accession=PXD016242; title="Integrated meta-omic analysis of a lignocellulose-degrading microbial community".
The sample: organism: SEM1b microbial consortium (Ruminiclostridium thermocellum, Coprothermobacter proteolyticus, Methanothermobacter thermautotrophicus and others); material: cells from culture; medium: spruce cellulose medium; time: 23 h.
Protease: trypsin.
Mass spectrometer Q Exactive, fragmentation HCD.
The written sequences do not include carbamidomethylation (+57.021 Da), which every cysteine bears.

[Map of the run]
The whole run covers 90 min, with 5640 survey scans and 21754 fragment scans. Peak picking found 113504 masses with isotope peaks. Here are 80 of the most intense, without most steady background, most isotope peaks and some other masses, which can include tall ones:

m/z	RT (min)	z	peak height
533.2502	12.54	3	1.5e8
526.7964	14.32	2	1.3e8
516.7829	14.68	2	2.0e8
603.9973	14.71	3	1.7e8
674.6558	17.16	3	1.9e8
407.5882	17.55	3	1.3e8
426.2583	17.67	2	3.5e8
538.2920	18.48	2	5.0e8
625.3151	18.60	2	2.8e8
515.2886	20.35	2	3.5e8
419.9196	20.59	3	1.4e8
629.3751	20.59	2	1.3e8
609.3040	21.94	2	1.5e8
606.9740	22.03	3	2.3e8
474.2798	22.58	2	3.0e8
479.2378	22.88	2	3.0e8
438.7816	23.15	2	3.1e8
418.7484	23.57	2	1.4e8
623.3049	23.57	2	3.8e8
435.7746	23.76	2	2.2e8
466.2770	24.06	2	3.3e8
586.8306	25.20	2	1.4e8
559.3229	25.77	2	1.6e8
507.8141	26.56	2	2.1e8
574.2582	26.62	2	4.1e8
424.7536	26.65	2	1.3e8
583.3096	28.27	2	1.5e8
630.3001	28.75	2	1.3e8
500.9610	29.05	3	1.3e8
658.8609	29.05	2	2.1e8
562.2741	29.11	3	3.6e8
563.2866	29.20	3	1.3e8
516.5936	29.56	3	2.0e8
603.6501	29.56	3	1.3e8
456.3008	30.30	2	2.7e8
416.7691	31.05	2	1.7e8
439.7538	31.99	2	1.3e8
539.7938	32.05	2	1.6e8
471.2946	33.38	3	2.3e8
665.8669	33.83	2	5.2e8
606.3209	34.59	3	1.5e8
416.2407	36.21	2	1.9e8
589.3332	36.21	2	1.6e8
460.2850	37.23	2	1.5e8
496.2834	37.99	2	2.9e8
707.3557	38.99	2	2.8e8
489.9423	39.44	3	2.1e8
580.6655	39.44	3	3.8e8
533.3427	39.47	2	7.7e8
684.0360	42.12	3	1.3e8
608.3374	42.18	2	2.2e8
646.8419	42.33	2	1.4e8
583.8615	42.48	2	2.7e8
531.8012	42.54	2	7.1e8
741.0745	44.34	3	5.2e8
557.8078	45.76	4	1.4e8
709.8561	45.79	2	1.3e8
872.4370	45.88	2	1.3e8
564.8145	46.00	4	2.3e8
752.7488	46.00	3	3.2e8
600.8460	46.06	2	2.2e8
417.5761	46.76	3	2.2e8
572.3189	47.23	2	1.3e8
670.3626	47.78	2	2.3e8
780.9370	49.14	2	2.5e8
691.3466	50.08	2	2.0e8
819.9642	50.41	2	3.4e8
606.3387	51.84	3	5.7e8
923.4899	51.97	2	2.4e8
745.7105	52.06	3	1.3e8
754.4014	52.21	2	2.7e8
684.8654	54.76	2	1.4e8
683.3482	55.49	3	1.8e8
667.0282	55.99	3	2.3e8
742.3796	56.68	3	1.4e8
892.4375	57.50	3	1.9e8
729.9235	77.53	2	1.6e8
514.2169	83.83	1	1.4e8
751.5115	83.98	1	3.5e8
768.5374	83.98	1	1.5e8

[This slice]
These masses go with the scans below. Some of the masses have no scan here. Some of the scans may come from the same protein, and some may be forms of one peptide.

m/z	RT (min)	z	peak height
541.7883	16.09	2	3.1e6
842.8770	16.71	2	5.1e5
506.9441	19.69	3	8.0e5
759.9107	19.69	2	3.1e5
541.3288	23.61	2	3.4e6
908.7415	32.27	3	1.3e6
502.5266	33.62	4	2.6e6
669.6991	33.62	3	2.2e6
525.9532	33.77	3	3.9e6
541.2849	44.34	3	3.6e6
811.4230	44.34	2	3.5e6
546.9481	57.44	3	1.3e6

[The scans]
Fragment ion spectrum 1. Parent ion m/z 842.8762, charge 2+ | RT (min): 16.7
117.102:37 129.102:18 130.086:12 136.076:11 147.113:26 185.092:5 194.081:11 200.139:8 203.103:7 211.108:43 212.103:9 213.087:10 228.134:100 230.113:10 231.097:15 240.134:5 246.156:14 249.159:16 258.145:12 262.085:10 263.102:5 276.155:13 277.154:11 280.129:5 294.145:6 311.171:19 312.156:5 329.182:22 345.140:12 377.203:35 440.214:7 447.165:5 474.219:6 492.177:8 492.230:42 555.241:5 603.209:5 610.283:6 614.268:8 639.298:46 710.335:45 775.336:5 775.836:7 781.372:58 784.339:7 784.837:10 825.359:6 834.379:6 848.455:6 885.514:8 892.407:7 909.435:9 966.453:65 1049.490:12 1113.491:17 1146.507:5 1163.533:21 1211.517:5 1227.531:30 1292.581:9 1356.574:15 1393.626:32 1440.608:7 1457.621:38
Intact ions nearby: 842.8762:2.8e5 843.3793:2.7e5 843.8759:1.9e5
Likeliest peptide: VQTENM[+15.9949]GQAAFDTEK, 99%
Assignments:
| m/z | ion |
|---|---|
| 129.102 | y1-H2O+ |
| 130.086 | y1-NH3+ |
| 147.113 | y1+ |
| 200.139 | a2+ |
| 203.103 | internal TE-CO |
| 211.108 | b2-NH3+ |
| 212.103 | internal QT-H2O |
| 213.087 | internal TE-H2O |
| 228.134 | b2+ |
| 230.113 | internal QT |
| 231.097 | internal TE |
| 258.145 | y2-H2O+ |
| 262.085 | internal NM[+15.9949] |
| 263.102 | internal FD |
| 276.155 | y2+ |
| 311.171 | b3-H2O+ |
| 312.156 | b3-NH3+ |
| 329.182 | b3+ |
| 345.140 | internal TEN |
| 377.203 | y3+ |
| 440.214 | b4-H2O+ |
| 447.165 | internal NM[+15.9949]GQ |
| 474.219 | y4-H2O+ |
| 492.177 | internal TENM[+15.9949] |
| 492.230 | y4+ |
| 555.241 | b5-NH3+ |
| 614.268 | y11++ |
| 639.298 | y5+ |
| 710.335 | y6+ |
| 781.372 | y7+ |
| 784.339 | y14-H2O++ |
| 784.837 | y14-NH3++ |
| 892.407 | y8-NH3+ |
| 909.435 | y8+ |
| 966.453 | y9+ |
| 1049.490 | y10-CH4SO+ |
| 1113.491 | y10+ |
| 1163.533 | y11-CH4SO+ |
| 1227.531 | y11+ |
| 1292.581 | y12-CH4SO+ |
| 1356.574 | y12+ |
| 1393.626 | y13-CH4SO+ |
| 1457.621 | y13+ |

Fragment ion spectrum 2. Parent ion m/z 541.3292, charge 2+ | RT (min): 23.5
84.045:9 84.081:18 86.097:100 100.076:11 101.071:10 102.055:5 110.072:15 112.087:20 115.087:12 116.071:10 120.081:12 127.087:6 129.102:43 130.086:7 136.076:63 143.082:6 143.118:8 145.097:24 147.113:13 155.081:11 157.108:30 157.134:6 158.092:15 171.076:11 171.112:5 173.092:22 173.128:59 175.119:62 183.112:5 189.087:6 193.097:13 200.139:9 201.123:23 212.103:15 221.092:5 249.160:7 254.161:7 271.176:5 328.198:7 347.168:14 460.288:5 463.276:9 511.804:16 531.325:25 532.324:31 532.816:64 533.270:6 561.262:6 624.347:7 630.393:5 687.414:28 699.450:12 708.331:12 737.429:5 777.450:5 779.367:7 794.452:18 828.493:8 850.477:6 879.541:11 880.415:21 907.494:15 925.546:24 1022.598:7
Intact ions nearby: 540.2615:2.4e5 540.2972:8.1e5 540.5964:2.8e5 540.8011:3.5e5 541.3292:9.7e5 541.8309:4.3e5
Likeliest peptide: RPEAGLLGIR, 99%
Assignments:
| m/z | ion |
|---|---|
| 84.045 | E-H2O immonium |
| 86.097 | L/I immonium |
| 102.055 | E immonium |
| 112.087 | R-NH3 immonium |
| 157.108 | y1-H2O+ |
| 158.092 | y1-NH3+ |
| 175.119 | y1+ |
| 254.161 | b2+ |
| 271.176 | y2-NH3+ |
| 328.198 | y3-NH3+ |
| 463.276 | y9++ |
| 532.324 | prec-H2O++ |
| 532.816 | prec-NH3++ |
| 624.347 | b6+ |
| 699.450 | y7+ |
| 737.429 | b7+ |
| 794.452 | b8+ |
| 828.493 | y8+ |
| 925.546 | y9+ |

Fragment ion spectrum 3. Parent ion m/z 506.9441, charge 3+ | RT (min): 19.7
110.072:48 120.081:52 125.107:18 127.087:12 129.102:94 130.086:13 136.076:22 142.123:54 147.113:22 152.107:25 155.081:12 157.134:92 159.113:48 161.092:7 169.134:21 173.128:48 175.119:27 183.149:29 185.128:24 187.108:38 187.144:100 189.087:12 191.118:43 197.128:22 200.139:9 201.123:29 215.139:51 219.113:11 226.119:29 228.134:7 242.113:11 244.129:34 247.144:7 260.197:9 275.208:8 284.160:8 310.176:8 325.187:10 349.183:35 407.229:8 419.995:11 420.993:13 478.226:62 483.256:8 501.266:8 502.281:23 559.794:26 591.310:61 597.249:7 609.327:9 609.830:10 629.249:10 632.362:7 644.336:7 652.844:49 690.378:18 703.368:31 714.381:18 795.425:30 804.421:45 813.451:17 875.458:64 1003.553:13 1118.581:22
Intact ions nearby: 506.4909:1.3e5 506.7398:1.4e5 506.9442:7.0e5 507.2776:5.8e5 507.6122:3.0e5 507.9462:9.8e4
Likeliest peptide: LTSVDKANVLESSR, 99%
Assignments:
| m/z | ion |
|---|---|
| 175.119 | y1+ |
| 187.144 | a2+ |
| 197.128 | b2-H2O+ |
| 215.139 | b2+ |
| 284.160 | b3-H2O+ |
| 349.183 | y3+ |
| 478.226 | y4+ |
| 501.266 | prec-NH3+++ |
| 502.281 | y9++ |
| 559.794 | y10++ |
| 591.310 | y5+ |
| 609.327 | y11++ |
| 609.830 | y11++ isotope |
| 644.336 | y12-NH3++ |
| 652.844 | y12++ |
| 690.378 | y6+ |
| 703.368 | y13++ |
| 804.421 | y7+ |
| 875.458 | y8+ |
| 1003.553 | y9+ |
| 1118.581 | y10+ |

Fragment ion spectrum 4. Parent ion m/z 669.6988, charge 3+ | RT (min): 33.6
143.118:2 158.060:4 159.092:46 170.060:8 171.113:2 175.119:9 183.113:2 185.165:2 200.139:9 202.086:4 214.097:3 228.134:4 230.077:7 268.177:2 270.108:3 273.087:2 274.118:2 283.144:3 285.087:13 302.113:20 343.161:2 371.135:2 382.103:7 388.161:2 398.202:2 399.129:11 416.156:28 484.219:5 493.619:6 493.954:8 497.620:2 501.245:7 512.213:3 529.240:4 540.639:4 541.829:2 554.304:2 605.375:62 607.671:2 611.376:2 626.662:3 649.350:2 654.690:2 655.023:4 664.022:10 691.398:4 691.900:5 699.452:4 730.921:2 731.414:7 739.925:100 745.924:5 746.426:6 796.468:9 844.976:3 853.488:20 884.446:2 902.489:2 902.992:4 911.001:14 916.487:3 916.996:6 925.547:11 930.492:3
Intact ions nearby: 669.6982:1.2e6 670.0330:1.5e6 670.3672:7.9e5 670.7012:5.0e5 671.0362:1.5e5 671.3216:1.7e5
Compared with scan 2, the neutral mass is about 925.43 Da heavier. Recurring here: scan 2's y1+, y7+ and y9+.
Likeliest peptide: WDNLPGDKRPEAGLLGIR, 99%
Assignments:
| m/z | ion |
|---|---|
| 143.118 | internal GL-CO |
| 159.092 | W immonium |
| 171.113 | internal GL |
| 175.119 | y1+ |
| 200.139 | internal NL-CO |
| 228.134 | internal NL |
| 230.077 | internal DN |
| 270.108 | internal PGD |
| 274.118 | a2+ |
| 302.113 | b2+ |
| 343.161 | internal DNL |
| 388.161 | a3+ |
| 398.202 | internal PGDK |
| 399.129 | b3-NH3+ |
| 416.156 | b3+ |
| 501.245 | a4+ |
| 512.213 | b4-NH3+ |
| 529.240 | b4+ |
| 554.304 | internal PGDKR |
| 605.375 | y11++ |
| 607.671 | y17+++ |
| 664.022 | prec-NH3+++ |
| 691.398 | y13++ |
| 691.900 | y13++ isotope |
| 699.452 | y7+ |
| 730.921 | y14-H2O++ |
| 731.414 | y14-NH3++ |
| 739.925 | y14++ |
| 796.468 | y15++ |
| 844.976 | y16-NH3++ |
| 853.488 | y16++ |
| 902.489 | y17-NH3++ |
| 902.992 | y17-NH3++ isotope |
| 911.001 | y17++ |
| 925.547 | y9+ |

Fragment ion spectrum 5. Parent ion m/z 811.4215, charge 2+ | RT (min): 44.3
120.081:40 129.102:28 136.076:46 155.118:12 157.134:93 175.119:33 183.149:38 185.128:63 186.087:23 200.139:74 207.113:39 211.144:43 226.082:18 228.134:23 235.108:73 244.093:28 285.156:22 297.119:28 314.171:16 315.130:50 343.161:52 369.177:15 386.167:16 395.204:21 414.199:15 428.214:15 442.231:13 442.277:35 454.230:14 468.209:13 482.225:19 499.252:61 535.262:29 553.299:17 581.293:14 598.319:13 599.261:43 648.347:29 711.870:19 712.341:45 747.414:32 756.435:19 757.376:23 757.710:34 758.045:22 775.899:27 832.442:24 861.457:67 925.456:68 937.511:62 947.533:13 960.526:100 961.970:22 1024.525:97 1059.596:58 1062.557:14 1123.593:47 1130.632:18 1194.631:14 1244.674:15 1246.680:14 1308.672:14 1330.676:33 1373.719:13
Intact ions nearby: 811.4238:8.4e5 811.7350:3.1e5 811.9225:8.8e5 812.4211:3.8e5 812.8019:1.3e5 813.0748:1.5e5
Likeliest peptide: AIENAVVNVLGM[+15.9949]GYR, 99%
Assignments:
| m/z | ion |
|---|---|
| 136.076 | Y immonium |
| 157.134 | a2+ |
| 175.119 | y1+ |
| 185.128 | b2+ |
| 285.156 | internal NAV |
| 297.119 | internal ENA-H2O |
| 314.171 | b3+ |
| 315.130 | internal ENA |
| 395.204 | y3+ |
| 414.199 | internal ENAV |
| 428.214 | b4+ |
| 482.225 | b5-NH3+ |
| 499.252 | b5+ |
| 535.262 | y5-CH4SO+ |
| 581.293 | b6-NH3+ |
| 598.319 | b6+ |
| 599.261 | y5+ |
| 648.347 | y6-CH4SO+ |
| 712.341 | y6+ |
| 747.414 | y7-CH4SO+ |
| 775.899 | y14++ |
| 861.457 | y8-CH4SO+ |
| 925.456 | y8+ |
| 960.526 | y9-CH4SO+ |
| 1024.525 | y9+ |
| 1059.596 | y10-CH4SO+ |
| 1123.593 | y10+ |
| 1130.632 | y11-CH4SO+ |
| 1194.631 | y11+ |
| 1244.674 | y12-CH4SO+ |
| 1308.672 | y12+ |
| 1373.719 | y13-CH4SO+ |

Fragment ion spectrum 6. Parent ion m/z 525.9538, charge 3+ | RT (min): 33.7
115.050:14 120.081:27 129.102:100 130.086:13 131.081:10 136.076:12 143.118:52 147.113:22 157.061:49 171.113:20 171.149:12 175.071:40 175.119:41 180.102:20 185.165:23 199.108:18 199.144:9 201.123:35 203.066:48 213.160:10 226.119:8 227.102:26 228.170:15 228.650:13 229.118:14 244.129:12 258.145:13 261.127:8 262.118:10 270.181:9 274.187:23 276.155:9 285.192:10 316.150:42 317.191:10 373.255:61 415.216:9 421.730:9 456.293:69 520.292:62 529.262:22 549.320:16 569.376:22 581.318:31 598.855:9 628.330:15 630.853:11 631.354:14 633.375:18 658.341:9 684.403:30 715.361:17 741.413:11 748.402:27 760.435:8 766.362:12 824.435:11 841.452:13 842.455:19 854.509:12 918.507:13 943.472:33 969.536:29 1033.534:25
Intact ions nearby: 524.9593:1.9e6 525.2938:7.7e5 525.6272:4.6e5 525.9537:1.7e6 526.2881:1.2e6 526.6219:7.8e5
Likeliest peptide: SDIVKDGIDIM[+15.9949]VVR, 99%
Assignments:
| m/z | ion |
|---|---|
| 175.071 | a2+ |
| 175.119 | y1+ |
| 203.066 | b2+ |
| 274.187 | y2+ |
| 285.192 | y5-CH4SO++ |
| 316.150 | b3+ |
| 317.191 | y5++ |
| 373.255 | y3+ |
| 415.216 | b4+ |
| 456.293 | y4-CH4SO+ |
| 520.292 | y4+ |
| 549.320 | y10-CH4SO++ |
| 569.376 | y5-CH4SO+ |
| 581.318 | y10++ |
| 598.855 | y11-CH4SO++ |
| 630.853 | y11++ |
| 631.354 | y11++ isotope |
| 633.375 | y5+ |
| 658.341 | b6+ |
| 684.403 | y6-CH4SO+ |
| 715.361 | b7+ |
| 748.402 | y6+ |
| 854.509 | y8-CH4SO+ |
| 918.507 | y8+ |
| 943.472 | b9+ |
| 969.536 | y9-CH4SO+ |
| 1033.534 | y9+ |

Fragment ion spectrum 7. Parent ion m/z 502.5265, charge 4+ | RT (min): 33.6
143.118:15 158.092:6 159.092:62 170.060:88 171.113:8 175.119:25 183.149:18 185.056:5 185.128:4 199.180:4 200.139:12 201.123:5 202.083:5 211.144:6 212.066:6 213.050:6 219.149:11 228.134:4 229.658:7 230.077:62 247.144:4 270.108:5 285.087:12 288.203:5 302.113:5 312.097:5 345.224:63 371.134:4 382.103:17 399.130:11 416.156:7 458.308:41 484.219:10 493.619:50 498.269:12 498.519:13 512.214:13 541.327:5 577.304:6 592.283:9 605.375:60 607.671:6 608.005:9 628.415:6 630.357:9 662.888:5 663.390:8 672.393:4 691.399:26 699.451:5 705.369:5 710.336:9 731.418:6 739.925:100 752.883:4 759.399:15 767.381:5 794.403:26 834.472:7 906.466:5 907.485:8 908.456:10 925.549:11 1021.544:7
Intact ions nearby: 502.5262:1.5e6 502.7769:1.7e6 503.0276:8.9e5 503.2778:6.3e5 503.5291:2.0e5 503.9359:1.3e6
The same neutral mass as scan 4, at another charge and at about the same time. The peaks in common include scan 4's b3+, y1+, y7+, y9+, y11++, y13++, y14++ and y17+++.
Likeliest peptide: WDNLPGDKRPEAGLLGIR, 99%
Assignments:
| m/z | ion |
|---|---|
| 143.118 | internal GL-CO |
| 158.092 | y1-NH3+ |
| 159.092 | W immonium |
| 171.113 | internal GL |
| 175.119 | y1+ |
| 183.149 | internal LP-CO |
| 200.139 | internal NL-CO |
| 202.083 | internal DN-CO |
| 211.144 | internal LP |
| 228.134 | internal NL |
| 229.658 | y4++ |
| 230.077 | internal DN |
| 270.108 | internal PGD |
| 288.203 | y2+ |
| 302.113 | b2+ |
| 345.224 | y3+ |
| 399.130 | b3-NH3+ |
| 416.156 | b3+ |
| 458.308 | y4+ |
| 493.619 | y14+++ |
| 498.269 | prec-NH3++++ |
| 498.519 | prec-NH3++++ isotope |
| 512.214 | b4-NH3+ |
| 541.327 | y10++ |
| 605.375 | y11++ |
| 607.671 | y17+++ |
| 608.005 | y17+++ isotope |
| 628.415 | y6+ |
| 662.888 | y12++ |
| 663.390 | y12++ isotope |
| 691.399 | y13++ |
| 699.451 | y7+ |
| 710.336 | b13-NH3++ |
| 731.418 | y14-NH3++ |
| 739.925 | y14++ |
| 925.549 | y9+ |

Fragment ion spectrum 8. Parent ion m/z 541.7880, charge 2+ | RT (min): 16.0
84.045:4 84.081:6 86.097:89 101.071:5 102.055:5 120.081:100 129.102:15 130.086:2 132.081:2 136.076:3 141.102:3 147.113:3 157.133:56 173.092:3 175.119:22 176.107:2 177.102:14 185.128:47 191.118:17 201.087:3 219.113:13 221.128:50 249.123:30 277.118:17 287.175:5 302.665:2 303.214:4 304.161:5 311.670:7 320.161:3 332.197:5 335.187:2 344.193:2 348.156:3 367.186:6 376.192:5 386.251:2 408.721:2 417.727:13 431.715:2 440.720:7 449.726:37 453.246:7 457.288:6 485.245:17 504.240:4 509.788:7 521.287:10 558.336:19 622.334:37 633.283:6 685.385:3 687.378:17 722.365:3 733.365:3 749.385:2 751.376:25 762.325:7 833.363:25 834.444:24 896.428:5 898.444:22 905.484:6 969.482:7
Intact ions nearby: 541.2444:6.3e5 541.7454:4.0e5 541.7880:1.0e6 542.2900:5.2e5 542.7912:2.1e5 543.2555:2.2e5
Likeliest peptide: LAFETAM[+15.9949]KR, 99%
Assignments:
| m/z | ion |
|---|---|
| 84.045 | E-H2O immonium |
| 84.081 | K-NH3 immonium |
| 86.097 | L/I immonium |
| 102.055 | E immonium |
| 120.081 | F immonium |
| 157.133 | a2+ |
| 173.092 | internal TA |
| 175.119 | y1+ |
| 185.128 | b2+ |
| 191.118 | internal AF-CO |
| 219.113 | internal AF |
| 249.123 | internal FE-CO |
| 277.118 | internal FE |
| 302.665 | y5-H2O++ |
| 303.214 | y2+ |
| 311.670 | y5++ |
| 332.197 | b3+ |
| 344.193 | y6-CH4SO++ |
| 348.156 | internal AFE |
| 367.186 | y6-H2O++ |
| 376.192 | y6++ |
| 386.251 | y3-CH4SO+ |
| 417.727 | y7-CH4SO++ |
| 440.720 | y7-H2O++ |
| 449.726 | y7++ |
| 453.246 | y8-CH4SO++ |
| 457.288 | y4-CH4SO+ |
| 485.245 | y8++ |
| 509.788 | prec-CH4SO++ |
| 521.287 | y4+ |
| 558.336 | y5-CH4SO+ |
| 622.334 | y5+ |
| 687.378 | y6-CH4SO+ |
| 733.365 | y6-H2O+ |
| 751.376 | y6+ |
| 834.444 | y7-CH4SO+ |
| 898.444 | y7+ |
| 905.484 | y8-CH4SO+ |
| 969.482 | y8+ |

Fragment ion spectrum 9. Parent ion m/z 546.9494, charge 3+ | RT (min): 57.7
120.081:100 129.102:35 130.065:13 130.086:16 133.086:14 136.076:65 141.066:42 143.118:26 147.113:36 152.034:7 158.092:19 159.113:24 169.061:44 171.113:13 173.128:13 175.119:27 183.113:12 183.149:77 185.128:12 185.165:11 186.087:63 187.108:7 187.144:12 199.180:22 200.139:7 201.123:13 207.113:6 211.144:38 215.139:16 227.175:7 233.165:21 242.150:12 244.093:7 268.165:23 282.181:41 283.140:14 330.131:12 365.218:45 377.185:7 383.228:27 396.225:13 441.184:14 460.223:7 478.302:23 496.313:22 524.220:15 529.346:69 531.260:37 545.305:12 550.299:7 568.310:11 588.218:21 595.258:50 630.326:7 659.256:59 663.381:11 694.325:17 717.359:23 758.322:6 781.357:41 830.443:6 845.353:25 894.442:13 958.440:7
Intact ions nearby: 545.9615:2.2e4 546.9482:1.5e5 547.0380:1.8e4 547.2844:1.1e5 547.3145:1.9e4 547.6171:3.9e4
Likeliest peptide: ANPIATILSVAM[+15.9949]MM[+31.9898]K, 45% / ANPIATILSVAM[+15.9949]M[+31.9898]MK, 40%
The site of the modification is ambiguous.
Assignments (top candidate):
| m/z | ion |
|---|---|
| 129.102 | y1-H2O+ |
| 130.086 | y1-NH3+ |
| 147.113 | y1+ |
| 158.092 | a2+ |
| 169.061 | b2-NH3+ |
| 186.087 | b2+ |
| 282.181 | internal PIA |
| 283.140 | b3+ |
| 330.131 | y5++ |
| 383.228 | internal PIAT |
| 396.225 | b4+ |
| 441.184 | y3+ |
| 496.313 | internal PIATI |
| 524.220 | y4-CH4SO+ |
| 550.299 | b6-H2O+ |
| 568.310 | b6+ |
| 588.218 | y4+ |
| 595.258 | y5-CH4SO+ |
| 659.256 | y5+ |
| 663.381 | b7-H2O+ |
| 694.325 | y6-CH4SO+ |
| 758.322 | y6+ |
| 781.357 | y7-CH4SO+ |
| 845.353 | y7+ |
| 894.442 | y8-CH4SO+ |
| 958.440 | y8+ |

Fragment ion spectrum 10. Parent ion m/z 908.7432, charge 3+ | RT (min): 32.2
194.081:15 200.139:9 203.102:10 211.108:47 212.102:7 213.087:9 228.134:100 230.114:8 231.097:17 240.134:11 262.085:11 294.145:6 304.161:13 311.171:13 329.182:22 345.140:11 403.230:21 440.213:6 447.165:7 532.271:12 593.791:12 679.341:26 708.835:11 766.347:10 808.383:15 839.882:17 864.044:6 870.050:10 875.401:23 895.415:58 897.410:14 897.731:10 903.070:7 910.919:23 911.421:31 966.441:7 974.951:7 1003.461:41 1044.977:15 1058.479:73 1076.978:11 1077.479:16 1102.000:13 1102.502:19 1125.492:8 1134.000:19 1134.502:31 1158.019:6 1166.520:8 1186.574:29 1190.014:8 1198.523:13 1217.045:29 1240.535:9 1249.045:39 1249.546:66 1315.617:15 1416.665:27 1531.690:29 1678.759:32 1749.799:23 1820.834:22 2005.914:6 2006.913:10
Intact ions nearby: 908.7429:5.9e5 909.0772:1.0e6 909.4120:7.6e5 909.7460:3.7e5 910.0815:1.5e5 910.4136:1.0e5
Against scan 1, this peptide measures about 1039.47 Da heavier. Shared peaks include that scan's b2+ and b3+. Shifted by that mass: scan 1's y1+ to 1186.574 (y9+ here), y2+ to 1315.617 (y10+ here), y3+ to 1416.665 (y11+ here), y4+ to 1531.690 (y12+ here), y5+ to 1678.759 (y13+ here).
Likeliest peptide: VQTENM[+15.9949]GQAAFDTEKYSEFEVER, 99%
Assignments:
| m/z | ion |
|---|---|
| 200.139 | a2+ |
| 203.102 | internal TE-CO |
| 211.108 | b2-NH3+ |
| 212.102 | internal QT-H2O |
| 213.087 | internal TE-H2O |
| 228.134 | b2+ |
| 230.114 | internal QT |
| 231.097 | internal TE |
| 262.085 | internal NM[+15.9949] |
| 304.161 | y2+ |
| 311.171 | b3-H2O+ |
| 329.182 | b3+ |
| 345.140 | internal TEN |
| 403.230 | y3+ |
| 440.213 | b4-H2O+ |
| 447.165 | internal NM[+15.9949]GQ |
| 532.271 | y4+ |
| 593.791 | y9++ |
| 679.341 | y5+ |
| 708.835 | y11++ |
| 766.347 | y12++ |
| 808.383 | y6+ |
| 839.882 | y13++ |
| 875.401 | y14++ |
| 895.415 | y7+ |
| 903.070 | prec-NH3+++ |
| 910.919 | y15++ |
| 911.421 | b9-CH4SO+ |
| 966.441 | y16-NH3++ |
| 974.951 | y16++ |
| 1003.461 | y17++ |
| 1044.977 | y18-CH4SO++ |
| 1058.479 | y8+ |
| 1076.978 | y18++ |
| 1077.479 | y18++ isotope |
| 1102.000 | y19-CH4SO++ |
| 1102.502 | y19-CH4SO++ isotope |
| 1125.492 | y19-NH3++ |
| 1134.000 | y19++ |
| 1134.502 | y19++ isotope |
| 1166.520 | y20-CH4SO++ |
| 1186.574 | y9+ |
| 1190.014 | y20-NH3++ |
| 1198.523 | y20++ |
| 1217.045 | y21-CH4SO++ |
| 1240.535 | y21-NH3++ |
| 1249.045 | y21++ |
| 1249.546 | y21++ isotope |
| 1315.617 | y10+ |
| 1416.665 | y11+ |
| 1531.690 | y12+ |
| 1678.759 | y13+ |
| 1749.799 | y14+ |
| 1820.834 | y15+ |
| 2005.914 | y17+ |
| 2006.913 | y17+ isotope |

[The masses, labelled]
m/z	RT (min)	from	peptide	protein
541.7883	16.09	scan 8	LAFETAM[+15.9949]KR	leuB
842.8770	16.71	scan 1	VQTENM[+15.9949]GQAAFDTEK	leuB
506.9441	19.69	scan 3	LTSVDKANVLESSR	leuB
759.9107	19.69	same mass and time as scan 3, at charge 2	LTSVDKANVLESSR	leuB
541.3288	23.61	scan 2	RPEAGLLGIR	leuB
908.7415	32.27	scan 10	VQTENM[+15.9949]GQAAFDTEKYSEFEVER	leuB
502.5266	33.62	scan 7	WDNLPGDKRPEAGLLGIR	leuB
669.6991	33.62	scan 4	WDNLPGDKRPEAGLLGIR	leuB
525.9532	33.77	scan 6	SDIVKDGIDIM[+15.9949]VVR	leuB
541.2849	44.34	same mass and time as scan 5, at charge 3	AIENAVVNVLGM[+15.9949]GYR	leuB
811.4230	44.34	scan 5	AIENAVVNVLGM[+15.9949]GYR	leuB
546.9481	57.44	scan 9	ANPIATILSVAM[+15.9949]MM[+31.9898]K (site uncertain)	leuB

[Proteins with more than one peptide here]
- Scans 1, 2, 3, 4, 5, 6, 7, 8, 9 and 10: 9 peptides of 3-isopropylmalate dehydrogenase (leuB, A3DHI2, Acetivibrio thermocellus). These scans cover residues 80-97, 123-136, 150-172, 176-184, 188-201, 294-308 and 319-333 of its 362 residues.